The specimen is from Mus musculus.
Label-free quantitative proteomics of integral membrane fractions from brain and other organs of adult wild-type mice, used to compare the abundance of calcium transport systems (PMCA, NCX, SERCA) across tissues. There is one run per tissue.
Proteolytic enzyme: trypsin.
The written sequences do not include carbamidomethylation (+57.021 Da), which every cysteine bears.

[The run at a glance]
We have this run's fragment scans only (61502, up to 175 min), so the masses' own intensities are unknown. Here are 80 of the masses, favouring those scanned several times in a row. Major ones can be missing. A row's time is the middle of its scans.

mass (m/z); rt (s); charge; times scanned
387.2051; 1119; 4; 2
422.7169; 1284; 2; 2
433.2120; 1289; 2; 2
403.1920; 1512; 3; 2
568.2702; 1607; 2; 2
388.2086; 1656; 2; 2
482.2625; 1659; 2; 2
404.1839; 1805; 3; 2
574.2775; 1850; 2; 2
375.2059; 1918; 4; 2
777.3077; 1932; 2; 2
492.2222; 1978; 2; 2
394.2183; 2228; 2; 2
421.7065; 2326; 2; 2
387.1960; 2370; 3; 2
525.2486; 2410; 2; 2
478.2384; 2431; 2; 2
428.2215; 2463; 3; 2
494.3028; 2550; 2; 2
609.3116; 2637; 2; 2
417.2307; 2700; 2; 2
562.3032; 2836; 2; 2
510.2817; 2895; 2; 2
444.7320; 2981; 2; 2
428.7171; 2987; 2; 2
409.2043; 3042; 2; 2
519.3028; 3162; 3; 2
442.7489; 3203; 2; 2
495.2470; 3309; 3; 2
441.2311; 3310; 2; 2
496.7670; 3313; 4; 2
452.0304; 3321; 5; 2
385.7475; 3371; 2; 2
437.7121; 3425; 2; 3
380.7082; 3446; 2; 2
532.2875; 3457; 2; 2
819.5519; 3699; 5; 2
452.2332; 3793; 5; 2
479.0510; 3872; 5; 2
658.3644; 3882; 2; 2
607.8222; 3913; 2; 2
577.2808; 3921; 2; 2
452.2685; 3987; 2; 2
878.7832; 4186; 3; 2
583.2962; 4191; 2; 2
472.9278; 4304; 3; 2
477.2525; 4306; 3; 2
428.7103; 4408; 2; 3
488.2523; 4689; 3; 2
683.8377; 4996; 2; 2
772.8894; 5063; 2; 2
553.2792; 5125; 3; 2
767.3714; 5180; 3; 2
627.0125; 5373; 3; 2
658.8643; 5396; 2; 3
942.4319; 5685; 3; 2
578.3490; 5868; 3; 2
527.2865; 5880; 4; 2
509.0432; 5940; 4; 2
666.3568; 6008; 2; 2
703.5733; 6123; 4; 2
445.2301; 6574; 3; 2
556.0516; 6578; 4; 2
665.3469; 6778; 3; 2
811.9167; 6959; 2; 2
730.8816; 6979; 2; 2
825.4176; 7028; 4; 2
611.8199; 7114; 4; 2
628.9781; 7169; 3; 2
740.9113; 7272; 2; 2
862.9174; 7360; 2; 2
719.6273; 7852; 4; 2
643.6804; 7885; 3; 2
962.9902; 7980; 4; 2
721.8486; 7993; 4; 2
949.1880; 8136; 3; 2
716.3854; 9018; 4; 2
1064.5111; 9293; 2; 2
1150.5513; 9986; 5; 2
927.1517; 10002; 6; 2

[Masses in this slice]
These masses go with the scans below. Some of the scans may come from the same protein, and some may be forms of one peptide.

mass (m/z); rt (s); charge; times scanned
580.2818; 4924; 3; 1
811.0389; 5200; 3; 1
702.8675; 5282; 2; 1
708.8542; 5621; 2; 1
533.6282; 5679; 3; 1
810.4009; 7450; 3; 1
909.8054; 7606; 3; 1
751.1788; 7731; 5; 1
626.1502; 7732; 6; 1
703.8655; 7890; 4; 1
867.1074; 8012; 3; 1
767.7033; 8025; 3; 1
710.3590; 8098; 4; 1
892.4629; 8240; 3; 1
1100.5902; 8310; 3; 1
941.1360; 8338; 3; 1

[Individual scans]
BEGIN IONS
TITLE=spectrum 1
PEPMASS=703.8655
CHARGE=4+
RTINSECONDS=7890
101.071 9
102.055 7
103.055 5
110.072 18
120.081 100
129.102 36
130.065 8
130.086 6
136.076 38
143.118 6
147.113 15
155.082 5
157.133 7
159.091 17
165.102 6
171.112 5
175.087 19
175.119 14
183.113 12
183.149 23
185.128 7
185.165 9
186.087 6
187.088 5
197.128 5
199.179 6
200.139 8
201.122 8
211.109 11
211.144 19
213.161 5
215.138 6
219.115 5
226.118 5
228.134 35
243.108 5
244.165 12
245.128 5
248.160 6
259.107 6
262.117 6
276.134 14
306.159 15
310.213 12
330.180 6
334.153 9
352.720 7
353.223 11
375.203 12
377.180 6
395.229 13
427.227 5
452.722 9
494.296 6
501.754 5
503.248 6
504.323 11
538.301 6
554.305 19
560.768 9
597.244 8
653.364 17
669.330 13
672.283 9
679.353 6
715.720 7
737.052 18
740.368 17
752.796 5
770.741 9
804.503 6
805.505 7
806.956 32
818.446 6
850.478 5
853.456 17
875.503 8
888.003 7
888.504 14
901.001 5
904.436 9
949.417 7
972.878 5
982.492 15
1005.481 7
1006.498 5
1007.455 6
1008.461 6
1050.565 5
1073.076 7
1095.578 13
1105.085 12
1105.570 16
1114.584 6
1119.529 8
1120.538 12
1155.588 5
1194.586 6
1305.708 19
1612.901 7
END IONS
Potential peptides:
  LNFQTPGM[Oxidation]ASHPPIPILELADHIER	99%
Marked peaks:
- 101.07: imm Q
- 102.06: imm E
- 110.07: imm H
- 120.08: imm F
- 175.12: y1
- 200.14: a2
- 211.11: b2-NH3
- 228.13: b2
- 375.20: b3
- 377.18: int. FQT
- 427.23: y7++
- 538.30: y14+++
- 554.31: y4
- 597.24: int. PGM[Oxidation]ASH
- 653.36: y11++
- 669.33: y5
- 737.05: y20+++
- 740.37: y6
- 770.74: y21+++
- 806.96: y14++
- 853.46: y7
- 982.49: y8
- 1073.08: y20-CH4SO++
- 1095.58: y9
- 1105.09: y20++
- 1155.59: y21++
- 1305.71: y11
- 1612.90: y14

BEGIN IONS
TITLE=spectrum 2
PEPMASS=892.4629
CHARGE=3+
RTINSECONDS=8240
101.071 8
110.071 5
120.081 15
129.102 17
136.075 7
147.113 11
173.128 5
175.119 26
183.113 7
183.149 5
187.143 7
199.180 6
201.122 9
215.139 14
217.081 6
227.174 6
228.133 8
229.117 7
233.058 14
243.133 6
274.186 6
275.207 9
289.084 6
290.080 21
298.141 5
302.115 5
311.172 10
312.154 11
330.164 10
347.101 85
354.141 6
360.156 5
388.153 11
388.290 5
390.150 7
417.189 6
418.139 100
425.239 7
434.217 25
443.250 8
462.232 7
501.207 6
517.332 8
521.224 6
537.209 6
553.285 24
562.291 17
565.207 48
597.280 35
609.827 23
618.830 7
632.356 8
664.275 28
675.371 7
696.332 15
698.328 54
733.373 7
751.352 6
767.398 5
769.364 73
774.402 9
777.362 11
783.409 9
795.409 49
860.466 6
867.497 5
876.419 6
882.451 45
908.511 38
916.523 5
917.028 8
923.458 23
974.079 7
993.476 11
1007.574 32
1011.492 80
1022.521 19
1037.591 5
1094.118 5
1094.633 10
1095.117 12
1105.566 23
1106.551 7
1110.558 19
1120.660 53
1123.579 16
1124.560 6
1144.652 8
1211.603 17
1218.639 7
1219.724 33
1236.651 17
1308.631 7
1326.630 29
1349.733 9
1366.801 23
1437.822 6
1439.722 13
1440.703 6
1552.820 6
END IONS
Potential peptides:
  GTETHGLVQVTLLDTVELATYCVR	99%
Marked peaks:
- 101.07: imm Q
- 110.07: imm H
- 136.08: imm Y
- 173.13: int. VT-CO
- 175.12: y1
- 183.11: int. VT-H2O
- 187.14: int. TL-CO
- 199.18: int. LL-CO
- 201.12: int. VT
- 215.14: int. TL
- 217.08: int. DT
- 227.17: int. LL
- 228.13: int. VQ
- 229.12: int. LD
- 243.13: int. EL
- 274.19: y2
- 312.15: int. LDT-H2O
- 330.16: int. LDT
- 417.19: y3-NH3
- 434.22: y3
- 443.25: int. TLLD
- 462.23: b9++
- 553.29: b11-H2O++
- 562.29: b11++
- 597.28: y4
- 609.83: b12-H2O++
- 618.83: b12++
- 675.37: b13++
- 696.33: b7
- 698.33: y5
- 751.35: y6-H2O
- 767.40: a8
- 769.36: y6
- 774.40: b15-H2O++
- 783.41: b15++
- 795.41: b8
- 882.45: y7
- 923.46: b9
- 993.48: y8-H2O
- 1011.49: y8
- 1022.52: b10
- 1105.57: b11-H2O
- 1106.55: b11-NH3
- 1110.56: y9
- 1123.58: b11
- 1211.60: y10
- 1218.64: b12-H2O
- 1236.65: b12
- 1308.63: y11-H2O
- 1326.63: y11
- 1349.73: b13
- 1439.72: y12
- 1552.82: y13

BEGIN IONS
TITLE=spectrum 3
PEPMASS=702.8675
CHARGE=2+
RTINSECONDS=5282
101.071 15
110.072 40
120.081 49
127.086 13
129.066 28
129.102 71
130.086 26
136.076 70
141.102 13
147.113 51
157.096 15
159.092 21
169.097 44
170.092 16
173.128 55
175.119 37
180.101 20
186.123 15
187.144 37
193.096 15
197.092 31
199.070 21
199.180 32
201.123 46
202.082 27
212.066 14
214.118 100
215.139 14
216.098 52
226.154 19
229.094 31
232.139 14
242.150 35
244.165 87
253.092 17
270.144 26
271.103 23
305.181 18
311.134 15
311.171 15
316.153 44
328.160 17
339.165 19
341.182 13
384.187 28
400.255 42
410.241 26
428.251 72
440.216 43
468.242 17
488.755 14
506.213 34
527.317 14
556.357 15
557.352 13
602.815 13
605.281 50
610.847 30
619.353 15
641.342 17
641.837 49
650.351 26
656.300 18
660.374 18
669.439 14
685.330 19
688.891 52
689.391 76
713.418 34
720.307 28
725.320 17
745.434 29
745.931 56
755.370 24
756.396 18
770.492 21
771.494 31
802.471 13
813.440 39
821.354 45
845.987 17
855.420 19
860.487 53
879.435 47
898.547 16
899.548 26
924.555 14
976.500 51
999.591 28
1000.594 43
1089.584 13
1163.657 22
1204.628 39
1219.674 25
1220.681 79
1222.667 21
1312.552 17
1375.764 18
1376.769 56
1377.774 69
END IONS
Potential peptides:
  TVDIYGHVTLMR	99%
Marked peaks:
- 110.07: imm H
- 136.08: imm Y
- 173.13: a2
- 175.12: y1
- 201.12: b2
- 316.15: b3
- 488.76: y8++
- 602.82: y10++
- 619.35: y5
- 813.44: y7
- 976.50: y8
- 1089.58: y9
- 1204.63: y10
Another precursor seems to contribute: VNNSSLIGVGYTQTLRPGVK [z=3] - y1 147.11, b2 214.12, b3 328.16, y4 400.26, y5 556.36, y6 669.44, y7 770.49, y8 898.55, y9 999.59, y11 1219.67, y13 1375.76

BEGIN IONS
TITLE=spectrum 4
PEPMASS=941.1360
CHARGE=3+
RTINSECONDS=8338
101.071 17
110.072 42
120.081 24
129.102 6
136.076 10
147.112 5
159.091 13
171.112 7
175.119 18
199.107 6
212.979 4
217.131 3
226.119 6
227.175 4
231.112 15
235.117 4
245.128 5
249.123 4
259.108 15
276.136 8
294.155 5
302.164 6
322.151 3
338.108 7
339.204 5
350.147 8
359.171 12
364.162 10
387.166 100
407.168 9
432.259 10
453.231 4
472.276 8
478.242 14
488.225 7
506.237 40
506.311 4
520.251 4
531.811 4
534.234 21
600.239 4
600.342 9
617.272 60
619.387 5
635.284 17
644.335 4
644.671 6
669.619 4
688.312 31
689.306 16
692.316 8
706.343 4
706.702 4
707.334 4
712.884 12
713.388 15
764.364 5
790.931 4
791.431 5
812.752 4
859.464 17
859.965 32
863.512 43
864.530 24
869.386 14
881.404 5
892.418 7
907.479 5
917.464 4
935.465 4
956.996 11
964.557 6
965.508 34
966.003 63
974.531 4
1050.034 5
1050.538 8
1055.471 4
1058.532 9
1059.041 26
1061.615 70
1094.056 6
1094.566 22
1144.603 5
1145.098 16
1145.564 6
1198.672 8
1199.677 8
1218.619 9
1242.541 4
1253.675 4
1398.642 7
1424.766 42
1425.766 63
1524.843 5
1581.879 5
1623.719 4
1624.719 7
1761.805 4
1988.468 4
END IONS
Potential peptides:
  [Gln->pyro-Glu]-QFQFTAWPDHGVPEHPTPFLAFLR	99%
Marked peaks:
- 101.07: imm Q
- 110.07: imm H
- 120.08: imm F
- 159.09: imm W
- 171.11: int. PT-CO
- 175.12: y1
- 199.11: int. PT
- 217.13: int. PF-CO
- 231.11: a2
- 235.12: int. HP
- 245.13: int. PF
- 249.12: int. FT
- 259.11: b2
- 276.14: int. FQ
- 294.16: int. HGV
- 350.15: int. PDH
- 359.17: a3
- 364.16: int. PEH
- 387.17: b3
- 407.17: int. PDHG
- 432.26: y7++
- 506.24: a4
- 506.31: y4
- 534.23: b4
- 617.27: b5-H2O
- 619.39: y5
- 635.28: b5
- 688.31: b6-H2O
- 712.88: y12++
- 713.39: y12++ isotope
- 790.93: y14++
- 791.43: y14++ isotope
- 859.46: y15++
- 859.97: y15++ isotope
- 863.51: y7
- 935.47: precursor-NH3+++
- 957.00: y17-NH3++
- 964.56: y8
- 965.51: y17++
- 966.00: y17++ isotope
- 1050.03: y18-NH3++
- 1050.54: y18-NH3++ isotope
- 1058.53: y18++
- 1061.62: y9
- 1094.06: y19++
- 1198.67: y10
- 1199.68: y10 isotope
- 1424.77: y12
- 1425.77: y12 isotope
- 1623.72: b14
- 1624.72: b14 isotope

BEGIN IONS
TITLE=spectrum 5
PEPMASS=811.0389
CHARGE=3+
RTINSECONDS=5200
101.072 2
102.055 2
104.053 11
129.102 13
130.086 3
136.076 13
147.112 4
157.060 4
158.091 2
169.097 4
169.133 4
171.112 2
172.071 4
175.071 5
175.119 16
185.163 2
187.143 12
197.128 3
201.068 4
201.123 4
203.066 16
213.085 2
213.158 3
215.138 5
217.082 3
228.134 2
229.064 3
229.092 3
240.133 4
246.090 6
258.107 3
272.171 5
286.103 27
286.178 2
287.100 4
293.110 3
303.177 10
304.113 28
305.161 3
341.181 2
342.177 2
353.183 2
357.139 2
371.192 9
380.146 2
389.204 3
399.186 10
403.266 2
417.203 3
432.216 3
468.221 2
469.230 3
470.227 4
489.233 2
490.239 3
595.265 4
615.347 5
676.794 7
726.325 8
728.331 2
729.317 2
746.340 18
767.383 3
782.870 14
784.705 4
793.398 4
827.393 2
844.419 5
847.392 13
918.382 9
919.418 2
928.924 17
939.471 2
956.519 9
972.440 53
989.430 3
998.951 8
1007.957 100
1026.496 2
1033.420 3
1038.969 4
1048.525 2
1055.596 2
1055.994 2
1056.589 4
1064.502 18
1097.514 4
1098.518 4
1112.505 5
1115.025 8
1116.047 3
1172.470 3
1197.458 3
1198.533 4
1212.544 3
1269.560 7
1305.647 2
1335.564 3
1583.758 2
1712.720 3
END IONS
Potential peptides:
  SDTIASYELVYRDGDQGEEQR	99%
Marked peaks:
- 101.07: imm Q
- 102.06: imm E
- 136.08: imm Y
- 158.09: y1-NH3
- 175.07: a2
- 175.12: y1
- 185.16: int. LV-CO
- 187.14: int. TI-CO
- 197.13: int. TI-H2O
- 203.07: b2
- 213.16: int. LV
- 215.14: int. TI
- 217.08: int. DT
- 258.11: int. EQ
- 286.10: b3-H2O
- 286.18: int. TIA
- 303.18: y2
- 304.11: b3
- 380.15: int. SYE
- 399.19: b4-H2O
- 432.22: y3
- 470.23: b5-H2O
- 595.27: y10++
- 676.79: y11++
- 726.33: y12++
- 728.33: y6-H2O
- 729.32: y6-NH3
- 746.34: y6
- 782.87: y13++
- 847.39: y14++
- 918.38: y8
- 928.92: y15++
- 972.44: y16++
- 998.95: y17-H2O++
- 1007.96: y17++
- 1033.42: y9
- 1055.99: y18-NH3++
- 1064.50: y18++
- 1115.03: y19++
- 1335.56: y11-NH3

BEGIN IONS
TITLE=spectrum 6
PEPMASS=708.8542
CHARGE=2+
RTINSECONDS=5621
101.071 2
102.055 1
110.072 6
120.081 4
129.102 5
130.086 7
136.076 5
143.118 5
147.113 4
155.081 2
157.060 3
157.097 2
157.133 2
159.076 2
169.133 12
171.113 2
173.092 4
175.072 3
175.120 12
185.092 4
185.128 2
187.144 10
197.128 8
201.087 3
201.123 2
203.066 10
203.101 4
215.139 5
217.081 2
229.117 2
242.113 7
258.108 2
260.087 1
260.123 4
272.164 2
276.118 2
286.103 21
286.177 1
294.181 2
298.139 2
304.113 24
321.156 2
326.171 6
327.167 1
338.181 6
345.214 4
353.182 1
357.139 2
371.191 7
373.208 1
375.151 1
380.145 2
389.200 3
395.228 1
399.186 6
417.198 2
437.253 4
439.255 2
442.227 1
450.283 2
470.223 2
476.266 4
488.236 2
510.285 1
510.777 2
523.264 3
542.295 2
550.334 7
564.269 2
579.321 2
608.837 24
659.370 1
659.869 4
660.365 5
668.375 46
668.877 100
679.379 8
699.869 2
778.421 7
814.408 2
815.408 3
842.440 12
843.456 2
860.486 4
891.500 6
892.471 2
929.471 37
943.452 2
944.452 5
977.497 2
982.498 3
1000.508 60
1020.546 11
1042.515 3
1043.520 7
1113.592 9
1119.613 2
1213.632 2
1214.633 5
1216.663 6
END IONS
Against scan 5, the neutral mass is about 1014.40 Da lighter. Shared peaks include that scan's b2, b3 and y1.
Potential peptides:
  SDTIASYELVYR	99%
Marked peaks:
- 102.06: imm E
- 136.08: imm Y
- 175.07: a2
- 175.12: y1
- 203.07: b2
- 276.12: a3
- 286.10: b3-H2O
- 286.18: int. TIA
- 304.11: b3
- 321.16: y2-NH3
- 338.18: y2
- 373.21: int. TIAS
- 380.15: int. SYE
- 389.20: a4
- 399.19: b4-H2O
- 417.20: b4
- 437.25: y3
- 470.22: b5-H2O
- 488.24: b5
- 550.33: y4
- 679.38: y5
- 842.44: y6
- 929.47: y7
- 982.50: y8-H2O
- 1000.51: y8
- 1113.59: y9
- 1214.63: y10

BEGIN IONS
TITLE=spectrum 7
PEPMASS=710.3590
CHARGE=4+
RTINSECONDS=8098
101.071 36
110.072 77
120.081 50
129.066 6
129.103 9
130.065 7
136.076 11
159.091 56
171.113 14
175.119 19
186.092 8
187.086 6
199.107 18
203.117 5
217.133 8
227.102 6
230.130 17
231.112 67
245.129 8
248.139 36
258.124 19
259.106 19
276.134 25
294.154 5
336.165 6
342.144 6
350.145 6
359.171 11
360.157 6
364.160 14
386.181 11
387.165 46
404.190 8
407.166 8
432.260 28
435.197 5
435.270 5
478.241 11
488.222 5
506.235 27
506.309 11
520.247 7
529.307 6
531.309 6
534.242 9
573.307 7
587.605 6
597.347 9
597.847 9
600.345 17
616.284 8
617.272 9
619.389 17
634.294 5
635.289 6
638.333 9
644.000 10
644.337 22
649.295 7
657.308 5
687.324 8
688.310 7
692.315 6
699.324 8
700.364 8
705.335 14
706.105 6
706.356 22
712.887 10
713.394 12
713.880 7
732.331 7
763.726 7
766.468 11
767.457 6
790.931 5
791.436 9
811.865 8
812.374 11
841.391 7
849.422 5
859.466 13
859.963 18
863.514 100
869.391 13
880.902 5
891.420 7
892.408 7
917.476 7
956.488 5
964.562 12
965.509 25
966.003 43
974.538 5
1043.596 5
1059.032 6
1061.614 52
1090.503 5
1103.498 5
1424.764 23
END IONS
Against scan 4, this peptide measures about 17.02 Da heavier. Shared peaks include scan 4's y7++, y8, y9, y12, y12++, y14++, y15++ and y17++. Moved by the same mass: scan 4's b2 to 276.13, b3 to 404.19.
Potential peptides:
  QFQFTAWPDHGVPEHPTPFLAFLR	99%
Marked peaks:
- 101.07: a1
- 110.07: imm H
- 120.08: imm F
- 159.09: imm W
- 171.11: int. PT-CO
- 175.12: y1
- 199.11: int. PT
- 217.13: int. PF-CO
- 227.10: int. PE
- 245.13: int. PF
- 248.14: a2
- 258.12: b2-H2O
- 259.11: b2-NH3
- 276.13: b2
- 294.15: int. HGV
- 336.17: int. HPT
- 350.15: int. PDH
- 359.17: int. TAW
- 364.16: int. PEH
- 386.18: b3-H2O
- 387.17: b3-NH3
- 404.19: b3
- 407.17: int. PDHG
- 432.26: y7++
- 435.27: y3
- 506.24: int. FTAW
- 506.31: y4
- 531.31: y9++
- 534.24: b4-NH3
- 573.31: y15+++
- 619.39: y5
- 634.29: b5-H2O
- 635.29: b5-NH3
- 644.00: y17+++
- 644.34: y17+++ isotope
- 649.30: b11-H2O++
- 699.32: b12-NH3++
- 705.34: b6-H2O
- 706.11: precursor-NH3++++
- 712.89: y12++
- 713.39: y12++ isotope
- 766.47: y6
- 790.93: y14++
- 791.44: y14++ isotope
- 811.87: b14-H2O++
- 812.37: b14-NH3++
- 859.47: y15++
- 859.96: y15++ isotope
- 863.51: y7
- 880.90: b15-NH3++
- 891.42: b7-H2O
- 892.41: b7-NH3
- 956.49: y17-H2O++
- 964.56: y8
- 965.51: y17++
- 966.00: y17++ isotope
- 1043.60: y9-H2O
- 1061.61: y9
- 1103.50: b9-H2O
- 1424.76: y12

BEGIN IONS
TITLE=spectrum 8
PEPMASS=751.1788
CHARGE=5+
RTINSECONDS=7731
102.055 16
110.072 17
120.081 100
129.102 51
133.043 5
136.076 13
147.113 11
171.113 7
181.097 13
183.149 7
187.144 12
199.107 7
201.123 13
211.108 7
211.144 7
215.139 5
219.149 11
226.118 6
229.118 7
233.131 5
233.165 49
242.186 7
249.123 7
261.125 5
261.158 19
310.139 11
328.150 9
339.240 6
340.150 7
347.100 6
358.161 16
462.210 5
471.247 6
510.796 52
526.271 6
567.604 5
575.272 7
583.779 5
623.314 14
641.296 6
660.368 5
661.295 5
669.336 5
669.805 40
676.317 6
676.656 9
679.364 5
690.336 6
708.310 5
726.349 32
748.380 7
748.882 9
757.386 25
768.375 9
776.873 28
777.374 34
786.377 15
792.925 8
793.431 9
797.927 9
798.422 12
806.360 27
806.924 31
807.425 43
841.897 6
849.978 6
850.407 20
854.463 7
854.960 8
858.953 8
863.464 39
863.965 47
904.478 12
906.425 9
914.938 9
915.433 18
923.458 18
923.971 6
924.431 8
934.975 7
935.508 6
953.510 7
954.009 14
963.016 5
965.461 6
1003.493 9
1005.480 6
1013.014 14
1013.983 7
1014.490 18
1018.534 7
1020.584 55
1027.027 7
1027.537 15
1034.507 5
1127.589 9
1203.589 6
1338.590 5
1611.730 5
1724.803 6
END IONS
Potential peptides:
  EVELKPYIAAHFDVLPTEFTLGDDKHYGGFTNK	99%
Marked peaks:
- 102.06: a1
- 110.07: imm H
- 120.08: imm F
- 129.10: y1-H2O
- 136.08: imm Y
- 147.11: y1
- 171.11: int. LG
- 181.10: int. PT-H2O
- 183.15: int. LP-CO
- 187.14: int. TL-CO
- 199.11: int. PT
- 201.12: a2
- 211.11: b2-H2O
- 211.14: int. LP
- 215.14: int. TL
- 229.12: b2
- 233.13: int. PY-CO
- 242.19: int. LK
- 249.12: int. FT
- 261.13: int. PY
- 261.16: y2
- 310.14: int. PTE-H2O
- 328.15: int. PTE
- 339.24: int. LKP
- 340.15: b3-H2O
- 358.16: b3
- 471.25: b4
- 526.27: y9++
- 575.27: y10-NH3++
- 583.78: y10++
- 623.31: y6
- 641.30: y11++
- 661.30: y12-NH3++
- 669.81: y12++
- 676.32: y18+++
- 676.66: y18+++ isotope
- 679.36: b6-NH3
- 726.35: y13++
- 748.38: b13-H2O++
- 748.88: b13-NH3++
- 757.39: b13++
- 768.38: y7-H2O
- 776.87: y14++
- 777.37: y14++ isotope
- 786.38: y7
- 797.93: b14-H2O++
- 806.92: b14++
- 807.43: b14++ isotope
- 841.90: y15-NH3++
- 850.41: y15++
- 854.46: b15-H2O++
- 854.96: b15-NH3++
- 863.46: b15++
- 863.97: b15++ isotope
- 914.94: y16++
- 915.43: y16++ isotope
- 953.51: b17-H2O++
- 954.01: b17-NH3++
- 965.46: y17++
- 1013.98: y18++
- 1018.53: b18-NH3++
- 1027.03: b18++
- 1027.54: b18++ isotope
- 1034.51: y9-NH3
- 1338.59: y12

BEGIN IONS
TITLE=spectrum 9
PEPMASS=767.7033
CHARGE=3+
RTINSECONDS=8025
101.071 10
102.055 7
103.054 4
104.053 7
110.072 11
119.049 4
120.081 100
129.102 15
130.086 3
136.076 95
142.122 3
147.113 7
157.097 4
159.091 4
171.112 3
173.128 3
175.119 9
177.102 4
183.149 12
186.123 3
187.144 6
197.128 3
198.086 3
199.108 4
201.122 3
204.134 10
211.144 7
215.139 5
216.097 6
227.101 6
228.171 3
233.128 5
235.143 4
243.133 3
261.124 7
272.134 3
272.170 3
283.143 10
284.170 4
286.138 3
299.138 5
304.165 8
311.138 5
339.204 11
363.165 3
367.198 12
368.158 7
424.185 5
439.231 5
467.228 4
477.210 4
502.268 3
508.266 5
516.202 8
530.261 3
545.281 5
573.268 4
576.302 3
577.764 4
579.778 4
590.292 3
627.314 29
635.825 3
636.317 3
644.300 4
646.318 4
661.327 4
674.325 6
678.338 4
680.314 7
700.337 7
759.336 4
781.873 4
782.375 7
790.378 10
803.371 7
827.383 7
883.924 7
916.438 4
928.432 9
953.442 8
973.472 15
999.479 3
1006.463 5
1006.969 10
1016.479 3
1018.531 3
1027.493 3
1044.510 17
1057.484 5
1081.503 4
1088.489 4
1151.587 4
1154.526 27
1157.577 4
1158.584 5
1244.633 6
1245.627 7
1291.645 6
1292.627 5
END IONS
Potential peptides:
  QNAYIATQGSLPETFGDFWR	99%
Marked peaks:
- 101.07: a1
- 102.06: imm E
- 120.08: imm F
- 136.08: imm Y
- 159.09: imm W
- 175.12: y1
- 477.21: b4
- 508.27: y3
- 573.27: b5-NH3
- 577.76: y9++
- 590.29: b5
- 644.30: b6-NH3
- 661.33: b6
- 680.31: y5
- 827.38: y6
- 928.43: y7
- 1016.48: b10-H2O
- 1154.53: y9
- 1244.63: b12
- 1245.63: b12 isotope

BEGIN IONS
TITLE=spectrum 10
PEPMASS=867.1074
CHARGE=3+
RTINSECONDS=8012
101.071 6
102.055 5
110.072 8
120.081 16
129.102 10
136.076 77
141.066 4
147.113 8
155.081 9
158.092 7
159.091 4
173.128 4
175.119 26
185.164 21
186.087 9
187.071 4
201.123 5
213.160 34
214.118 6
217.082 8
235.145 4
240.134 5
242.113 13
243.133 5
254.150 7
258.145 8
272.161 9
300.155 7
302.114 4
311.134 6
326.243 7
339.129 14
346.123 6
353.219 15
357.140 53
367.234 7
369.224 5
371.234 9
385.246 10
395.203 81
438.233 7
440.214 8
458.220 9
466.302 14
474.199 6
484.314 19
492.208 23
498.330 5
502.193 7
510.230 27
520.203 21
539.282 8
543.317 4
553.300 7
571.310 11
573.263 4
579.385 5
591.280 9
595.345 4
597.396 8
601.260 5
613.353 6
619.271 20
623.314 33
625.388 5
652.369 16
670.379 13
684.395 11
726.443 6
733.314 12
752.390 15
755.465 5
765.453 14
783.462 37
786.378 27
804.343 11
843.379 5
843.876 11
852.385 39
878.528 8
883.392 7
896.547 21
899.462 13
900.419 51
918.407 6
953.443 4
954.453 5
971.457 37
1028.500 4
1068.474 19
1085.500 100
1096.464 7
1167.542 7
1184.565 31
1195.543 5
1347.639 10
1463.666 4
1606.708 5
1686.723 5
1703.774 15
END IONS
Potential peptides:
  VLLSAIEGIPGSDYVNANYIDGYR	99%
Marked peaks:
- 102.06: imm E
- 136.08: imm Y
- 155.08: int. PG
- 158.09: y1-NH3
- 173.13: int. LS-CO
- 175.12: y1
- 185.16: a2
- 186.09: int. NA
- 187.07: int. EG
- 201.12: int. LS
- 213.16: b2
- 214.12: int. VN
- 242.11: int. PGS
- 243.13: int. IE
- 254.15: int. LSA-H2O
- 272.16: int. LSA
- 300.16: int. IEG
- 326.24: b3
- 357.14: int. PGSD
- 385.25: int. LLSA
- 395.20: y3
- 466.30: b5-H2O
- 484.31: b5
- 492.21: int. DYVN
- 510.23: y4
- 520.20: int. PGSDY
- 579.39: b6-H2O
- 597.40: b6
- 619.27: int. PGSDYV
- 623.31: y5
- 726.44: b7
- 755.47: a8
- 765.45: b8-H2O
- 783.46: b8
- 786.38: y6
- 843.38: y15-H2O++
- 843.88: y15-NH3++
- 852.39: y15++
- 878.53: b9-H2O
- 883.39: y7-NH3
- 896.55: b9
- 900.42: y7
- 953.44: y8-H2O
- 971.46: y8
- 1068.47: y9-NH3
- 1085.50: y9
- 1167.54: y10-NH3
- 1184.57: y10
- 1347.64: y11
- 1606.71: y14
- 1686.72: y15-NH3
- 1703.77: y15

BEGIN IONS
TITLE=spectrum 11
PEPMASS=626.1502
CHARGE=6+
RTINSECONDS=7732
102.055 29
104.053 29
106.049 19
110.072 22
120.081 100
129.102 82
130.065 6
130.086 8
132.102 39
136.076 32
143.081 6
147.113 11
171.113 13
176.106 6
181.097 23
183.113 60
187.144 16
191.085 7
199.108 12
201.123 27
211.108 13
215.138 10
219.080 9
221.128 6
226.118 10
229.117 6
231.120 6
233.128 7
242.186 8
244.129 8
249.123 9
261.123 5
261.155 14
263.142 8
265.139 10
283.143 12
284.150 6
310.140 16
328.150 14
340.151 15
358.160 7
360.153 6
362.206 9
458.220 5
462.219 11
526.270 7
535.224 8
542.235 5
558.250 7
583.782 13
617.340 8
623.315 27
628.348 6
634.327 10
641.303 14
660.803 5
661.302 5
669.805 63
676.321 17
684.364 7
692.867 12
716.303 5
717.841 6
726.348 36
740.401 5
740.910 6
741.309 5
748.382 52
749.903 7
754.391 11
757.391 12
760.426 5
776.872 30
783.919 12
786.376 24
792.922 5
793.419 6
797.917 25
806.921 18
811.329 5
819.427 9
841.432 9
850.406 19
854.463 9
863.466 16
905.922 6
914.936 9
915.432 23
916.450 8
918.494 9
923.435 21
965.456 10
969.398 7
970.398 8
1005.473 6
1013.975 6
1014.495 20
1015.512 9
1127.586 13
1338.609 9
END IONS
Same neutral mass as scan 8, in a different charge state and at about the same time. Recurring here: that scan's y12++, y13++, y14++, y15++, y16++, y17++, y18++ and y18+++.
Potential peptides:
  EVELKPYIAAHFDVLPTEFTLGDDKHYGGFTNK	99%
Marked peaks:
- 102.06: a1
- 110.07: imm H
- 120.08: imm F
- 129.10: y1-H2O
- 130.09: y1-NH3
- 136.08: imm Y
- 143.08: int. AA
- 147.11: y1
- 171.11: int. LG
- 181.10: int. PT-H2O
- 187.14: int. TL-CO
- 199.11: int. PT
- 201.12: a2
- 211.11: b2-H2O
- 215.14: int. TL
- 221.13: int. FT-CO
- 229.12: b2
- 233.13: int. PY-CO
- 242.19: int. LK
- 244.13: y2-NH3
- 249.12: int. FT
- 261.12: int. PY
- 261.16: y2
- 310.14: int. PTE-H2O
- 328.15: int. PTE
- 340.15: b3-H2O
- 358.16: b3
- 362.21: y3
- 462.22: y8++
- 526.27: y9++
- 583.78: y10++
- 617.34: b11-H2O++
- 623.32: y6
- 641.30: y11++
- 660.80: y12-H2O++
- 661.30: y12-H2O++ isotope
- 669.81: y12++
- 676.32: y18+++
- 717.84: y13-NH3++
- 726.35: y13++
- 748.38: b13-H2O++
- 757.39: b13++
- 776.87: y14++
- 786.38: y7
- 797.92: b14-H2O++
- 806.92: b14++
- 850.41: y15++
- 854.46: b15-H2O++
- 863.47: b15++
- 905.92: y16-H2O++
- 914.94: y16++
- 923.44: y8
- 965.46: y17++
- 1005.47: y18-NH3++
- 1013.98: y18++
- 1338.61: y12

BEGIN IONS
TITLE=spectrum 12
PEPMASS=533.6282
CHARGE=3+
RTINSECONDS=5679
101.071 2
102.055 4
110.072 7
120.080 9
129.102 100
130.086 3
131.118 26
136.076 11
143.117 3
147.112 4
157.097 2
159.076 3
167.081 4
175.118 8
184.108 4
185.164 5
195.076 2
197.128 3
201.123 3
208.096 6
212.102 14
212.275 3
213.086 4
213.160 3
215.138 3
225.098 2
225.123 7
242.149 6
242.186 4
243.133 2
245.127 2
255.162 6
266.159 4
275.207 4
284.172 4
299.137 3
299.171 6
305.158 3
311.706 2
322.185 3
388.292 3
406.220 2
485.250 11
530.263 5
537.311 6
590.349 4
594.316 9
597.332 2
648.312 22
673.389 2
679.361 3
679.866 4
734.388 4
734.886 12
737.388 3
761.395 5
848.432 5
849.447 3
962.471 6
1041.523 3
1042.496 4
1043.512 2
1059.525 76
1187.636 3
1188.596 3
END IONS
Potential peptides:
  LQGLKPNSLYYFR	99%
Marked peaks:
- 101.07: imm Q
- 120.08: imm F
- 136.08: imm Y
- 175.12: y1
- 184.11: int. PN-CO
- 201.12: int. SL
- 212.10: int. PN
- 225.12: b2-NH3
- 242.15: b2
- 242.19: int. LK
- 243.13: y3++
- 299.14: int. PNS
- 299.17: b3
- 305.16: y2-NH3
- 322.19: y2
- 485.25: y3
- 530.26: y8++
- 594.32: y9++
- 648.31: y4
- 679.36: y11++
- 679.87: y11++ isotope
- 734.39: y12-H2O++
- 734.89: y12-NH3++
- 761.40: y5
- 848.43: y6
- 962.47: y7
- 1041.52: y8-H2O
- 1042.50: y8-NH3
- 1059.53: y8

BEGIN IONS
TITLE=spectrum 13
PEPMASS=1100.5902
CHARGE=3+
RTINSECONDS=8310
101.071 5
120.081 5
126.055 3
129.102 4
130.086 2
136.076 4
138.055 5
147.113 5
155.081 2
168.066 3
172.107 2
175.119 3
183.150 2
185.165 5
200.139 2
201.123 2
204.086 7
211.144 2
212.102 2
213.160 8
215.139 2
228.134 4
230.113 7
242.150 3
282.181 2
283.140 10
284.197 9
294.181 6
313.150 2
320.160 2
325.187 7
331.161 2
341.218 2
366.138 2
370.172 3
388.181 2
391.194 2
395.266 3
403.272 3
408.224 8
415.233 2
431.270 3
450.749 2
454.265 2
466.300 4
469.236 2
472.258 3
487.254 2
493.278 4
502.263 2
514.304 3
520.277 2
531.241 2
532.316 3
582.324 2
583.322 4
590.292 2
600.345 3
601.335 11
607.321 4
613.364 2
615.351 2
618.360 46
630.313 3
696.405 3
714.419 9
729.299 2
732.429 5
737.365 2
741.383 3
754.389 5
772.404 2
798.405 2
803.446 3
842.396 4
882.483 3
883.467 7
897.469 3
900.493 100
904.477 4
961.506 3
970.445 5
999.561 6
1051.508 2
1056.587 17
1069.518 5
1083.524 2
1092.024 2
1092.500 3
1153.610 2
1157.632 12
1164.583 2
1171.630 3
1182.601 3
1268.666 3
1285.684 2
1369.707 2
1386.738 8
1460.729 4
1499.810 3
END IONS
Potential peptides:
  VLAFTSIGDGPLSSDIQVITQTGVPGQPLNFK	99%
Marked peaks:
- 101.07: imm Q
- 120.08: imm F
- 129.10: y1-H2O
- 130.09: y1-NH3
- 147.11: y1
- 155.08: int. GP
- 183.15: int. PL-CO
- 185.17: a2
- 200.14: int. QV-CO
- 201.12: int. SI
- 211.14: int. PL
- 212.10: int. TQ-H2O
- 213.16: b2
- 215.14: int. IT
- 228.13: int. QV
- 230.11: int. TQ
- 242.15: int. IQ
- 283.14: int. PGQ
- 284.20: b3
- 294.18: y2
- 313.15: int. TQT-H2O
- 320.16: int. AFT
- 325.19: int. PLN
- 331.16: int. TQT
- 341.22: int. IQV
- 388.18: int. TQTG
- 391.19: y3-NH3
- 403.27: a4
- 408.22: y3
- 431.27: b4
- 450.75: y8++
- 472.26: int. PLNF
- 493.28: int. PGQPL
- 514.30: b5-H2O
- 520.28: y10-NH3++
- 532.32: b5
- 601.34: b6-H2O
- 607.32: int. PGQPLN
- 618.36: y5
- 714.42: b7-H2O
- 732.43: b7
- 803.45: y7
- 883.47: y8-NH3
- 900.49: y8
- 904.48: b9
- 961.51: b10
- 999.56: y9
- 1056.59: y10
- 1157.63: y11
- 1171.63: b12
- 1268.67: y12-NH3
- 1285.68: y12
- 1369.71: y13-NH3
- 1386.74: y13
- 1460.73: b15
- 1499.81: y14

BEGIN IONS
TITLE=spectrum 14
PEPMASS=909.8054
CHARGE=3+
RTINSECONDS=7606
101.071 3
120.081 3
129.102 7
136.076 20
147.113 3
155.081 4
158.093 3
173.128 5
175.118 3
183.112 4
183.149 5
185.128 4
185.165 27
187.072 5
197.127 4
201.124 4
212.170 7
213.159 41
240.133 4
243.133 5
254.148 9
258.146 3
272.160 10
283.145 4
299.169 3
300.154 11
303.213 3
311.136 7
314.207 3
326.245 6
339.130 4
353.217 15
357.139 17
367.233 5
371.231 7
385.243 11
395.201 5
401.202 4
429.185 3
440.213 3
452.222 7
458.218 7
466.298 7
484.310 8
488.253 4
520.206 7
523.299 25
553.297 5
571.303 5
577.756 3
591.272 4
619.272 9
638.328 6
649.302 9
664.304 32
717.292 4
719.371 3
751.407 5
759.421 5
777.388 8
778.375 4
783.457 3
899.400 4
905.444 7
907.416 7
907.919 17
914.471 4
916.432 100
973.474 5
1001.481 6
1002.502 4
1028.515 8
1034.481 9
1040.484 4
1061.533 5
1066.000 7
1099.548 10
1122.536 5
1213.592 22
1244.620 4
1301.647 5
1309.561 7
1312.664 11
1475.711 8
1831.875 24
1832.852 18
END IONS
Compared with scan 10, the neutral mass is about 128.09 Da heavier. Recurring here: that scan's b2, b3, b5 and b8. Shifted by that mass: scan 10's y1 to 303.21 (y2 here), y3 to 523.30 (y4 here), y4 to 638.33 (y5 here), y5 to 751.41 (y6 here), y6 to 914.47 (y7 here).
Potential peptides:
  VLLSAIEGIPGSDYVNANYIDGYRK	99%
Marked peaks:
- 129.10: y1-H2O
- 136.08: imm Y
- 147.11: y1
- 155.08: int. PG
- 173.13: int. LS-CO
- 183.11: int. LS-H2O
- 185.13: int. AI
- 185.17: a2
- 187.07: int. EG
- 201.12: int. LS
- 213.16: b2
- 243.13: int. IE
- 254.15: int. LSA-H2O
- 272.16: int. LSA
- 300.15: int. IEG
- 303.21: y2
- 314.21: int. LLS
- 326.25: b3
- 357.14: int. PGSD
- 385.24: int. LLSA
- 401.20: int. SAIE
- 466.30: b5-H2O
- 484.31: b5
- 520.21: int. PGSDY
- 523.30: y4
- 619.27: int. PGSDYV
- 638.33: y5
- 751.41: y6
- 783.46: b8
- 907.42: y16-H2O++
- 907.92: y16-NH3++
- 914.47: y7
- 916.43: y16++
- 1001.48: y18++
- 1028.52: y8
- 1066.00: y19++
- 1099.55: y9
- 1122.54: y20++
- 1213.59: y10
- 1312.66: y11
- 1475.71: y12
- 1831.88: y16

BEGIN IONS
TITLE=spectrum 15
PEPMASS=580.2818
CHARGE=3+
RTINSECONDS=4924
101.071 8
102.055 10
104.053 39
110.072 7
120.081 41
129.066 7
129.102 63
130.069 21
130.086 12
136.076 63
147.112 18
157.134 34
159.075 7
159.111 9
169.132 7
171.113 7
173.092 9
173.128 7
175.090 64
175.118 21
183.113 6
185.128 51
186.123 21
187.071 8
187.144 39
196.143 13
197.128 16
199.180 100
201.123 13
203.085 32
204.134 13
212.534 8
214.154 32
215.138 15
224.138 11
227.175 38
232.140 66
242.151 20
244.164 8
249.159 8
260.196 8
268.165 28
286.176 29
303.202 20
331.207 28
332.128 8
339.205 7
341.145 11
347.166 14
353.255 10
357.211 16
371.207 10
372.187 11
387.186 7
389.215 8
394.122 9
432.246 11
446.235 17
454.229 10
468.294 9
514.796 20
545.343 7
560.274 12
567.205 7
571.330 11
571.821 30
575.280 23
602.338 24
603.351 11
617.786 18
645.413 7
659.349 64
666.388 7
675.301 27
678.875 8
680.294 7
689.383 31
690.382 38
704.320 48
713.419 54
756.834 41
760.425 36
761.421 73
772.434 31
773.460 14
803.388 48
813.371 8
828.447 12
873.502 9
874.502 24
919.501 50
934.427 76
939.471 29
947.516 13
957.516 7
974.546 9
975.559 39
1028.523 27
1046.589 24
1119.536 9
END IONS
Potential peptides:
  ILYDDGKMVEEVDGR	99%
Marked peaks:
- 102.06: imm E
- 104.05: imm M
- 136.08: imm Y
- 175.12: y1
- 199.18: a2
- 227.18: b2
- 232.14: y2
- 347.17: y3
- 394.12: int. YDD
- 446.24: y4
- 560.27: y10++
- 575.28: y5
- 617.79: y11++
- 675.30: y12++
- 704.32: y6
- 756.83: y13++
- 803.39: y7
- 813.37: y14++
- 934.43: y8
- 1119.54: y10
Another precursor seems to contribute: IATLASGLEVGK [z=2] - y1 147.11, b2 185.13, y2 204.13, b3 286.18, y3 303.20, y4 432.25, y7 689.38, y9 873.50, y10 974.55

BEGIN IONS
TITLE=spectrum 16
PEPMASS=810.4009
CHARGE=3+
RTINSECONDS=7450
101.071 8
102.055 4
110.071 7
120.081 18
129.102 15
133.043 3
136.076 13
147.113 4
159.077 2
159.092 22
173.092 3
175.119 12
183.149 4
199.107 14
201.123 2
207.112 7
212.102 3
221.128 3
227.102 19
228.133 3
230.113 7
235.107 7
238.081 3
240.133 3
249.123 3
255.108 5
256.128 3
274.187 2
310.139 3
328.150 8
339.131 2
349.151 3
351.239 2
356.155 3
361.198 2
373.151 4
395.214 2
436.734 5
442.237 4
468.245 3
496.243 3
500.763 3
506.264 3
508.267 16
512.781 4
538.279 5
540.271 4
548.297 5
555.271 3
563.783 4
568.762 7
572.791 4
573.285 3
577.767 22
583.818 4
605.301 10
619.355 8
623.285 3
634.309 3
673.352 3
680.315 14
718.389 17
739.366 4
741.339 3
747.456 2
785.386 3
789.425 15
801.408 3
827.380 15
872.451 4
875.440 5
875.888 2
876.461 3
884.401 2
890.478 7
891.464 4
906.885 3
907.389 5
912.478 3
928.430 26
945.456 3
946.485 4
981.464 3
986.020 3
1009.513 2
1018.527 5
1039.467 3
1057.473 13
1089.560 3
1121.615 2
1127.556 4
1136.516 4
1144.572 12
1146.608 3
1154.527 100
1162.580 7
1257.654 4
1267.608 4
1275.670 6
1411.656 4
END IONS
Compared with scan 9, this peptide measures about 128.09 Da heavier. The peaks in common include that scan's y1, y3, y5, y6, y7, y9 and y9++. Moved by the same mass: that scan's b4 to 605.30 (b5 here), b5 to 718.39 (b6 here), b6 to 789.43 (b7 here).
Potential peptides:
  KQNAYIATQGSLPETFGDFWR	99%
Marked peaks:
- 101.07: imm Q
- 102.06: imm E
- 120.08: b2-H2O++
- 136.08: imm Y
- 159.09: imm W
- 173.09: int. AT
- 175.12: y1
- 199.11: int. PE-CO
- 201.12: int. SL
- 207.11: int. AY-CO
- 212.10: int. TQ-H2O
- 221.13: int. TF-CO
- 227.10: int. PE
- 230.11: int. TQ
- 235.11: int. AY
- 240.13: b2-NH3
- 249.12: int. TF
- 310.14: int. PET-H2O
- 328.15: int. PET
- 349.15: int. NAY
- 361.20: y2
- 395.21: b7++
- 436.73: b8-H2O++
- 442.24: b4
- 500.76: b9-H2O++
- 508.27: y3
- 538.28: b10++
- 568.76: y9-H2O++
- 572.79: b11-H2O++
- 573.29: b11-NH3++
- 577.77: y9++
- 605.30: b5
- 623.29: y4
- 634.31: y10++
- 680.32: y5
- 718.39: b6
- 789.43: b7
- 827.38: y6
- 872.45: b8-H2O
- 875.44: b16++
- 890.48: b8
- 928.43: y7
- 1018.53: b9
- 1039.47: y8-H2O
- 1057.47: y8
- 1136.52: y9-H2O
- 1144.57: b11-H2O
- 1154.53: y9
- 1162.58: b11
- 1257.65: b12-H2O
- 1267.61: y10
- 1275.67: b12
- 1411.66: y12

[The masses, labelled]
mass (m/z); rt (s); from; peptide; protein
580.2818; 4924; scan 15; ILYDDGKMVEEVDGR; Ptprd
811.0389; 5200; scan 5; SDTIASYELVYRDGDQGEEQR; Ptprd
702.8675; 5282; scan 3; TVDIYGHVTLMR; Ptprd
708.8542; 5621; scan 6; SDTIASYELVYR; Ptprd
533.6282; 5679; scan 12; LQGLKPNSLYYFR; Ptprd
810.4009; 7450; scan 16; KQNAYIATQGSLPETFGDFWR; Ptprd
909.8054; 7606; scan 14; VLLSAIEGIPGSDYVNANYIDGYRK; Ptprd
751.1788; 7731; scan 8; EVELKPYIAAHFDVLPTEFTLGDDKHYGGFTNK; Ptprd
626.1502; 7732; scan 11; EVELKPYIAAHFDVLPTEFTLGDDKHYGGFTNK; Ptprd
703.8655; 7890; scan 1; LNFQTPGM[Oxidation]ASHPPIPILELADHIER; Ptprd
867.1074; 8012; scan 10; VLLSAIEGIPGSDYVNANYIDGYR; Ptprd
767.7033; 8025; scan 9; QNAYIATQGSLPETFGDFWR; Ptprd
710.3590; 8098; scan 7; QFQFTAWPDHGVPEHPTPFLAFLR; Ptprd
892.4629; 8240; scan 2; GTETHGLVQVTLLDTVELATYCVR; Ptprd
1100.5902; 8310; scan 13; VLAFTSIGDGPLSSDIQVITQTGVPGQPLNFK; Ptprd
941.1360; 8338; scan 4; [Gln->pyro-Glu]-QFQFTAWPDHGVPEHPTPFLAFLR; Ptprd

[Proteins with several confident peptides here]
- Scans 1, 2, 3, 4, 5, 6, 7, 8, 9, 10, 11, 12, 13, 14, 15 and 16: 14 peptides of Receptor-type tyrosine-protein phosphatase delta (Ptprd, Q64487). These scans cover residues 492-523, 541-561, 572-584, 1052-1066, 1185-1217, 1324-1348, 1397-1441, 1473-1496, 1513-1536 and 1578-1589 of its 1912 residues.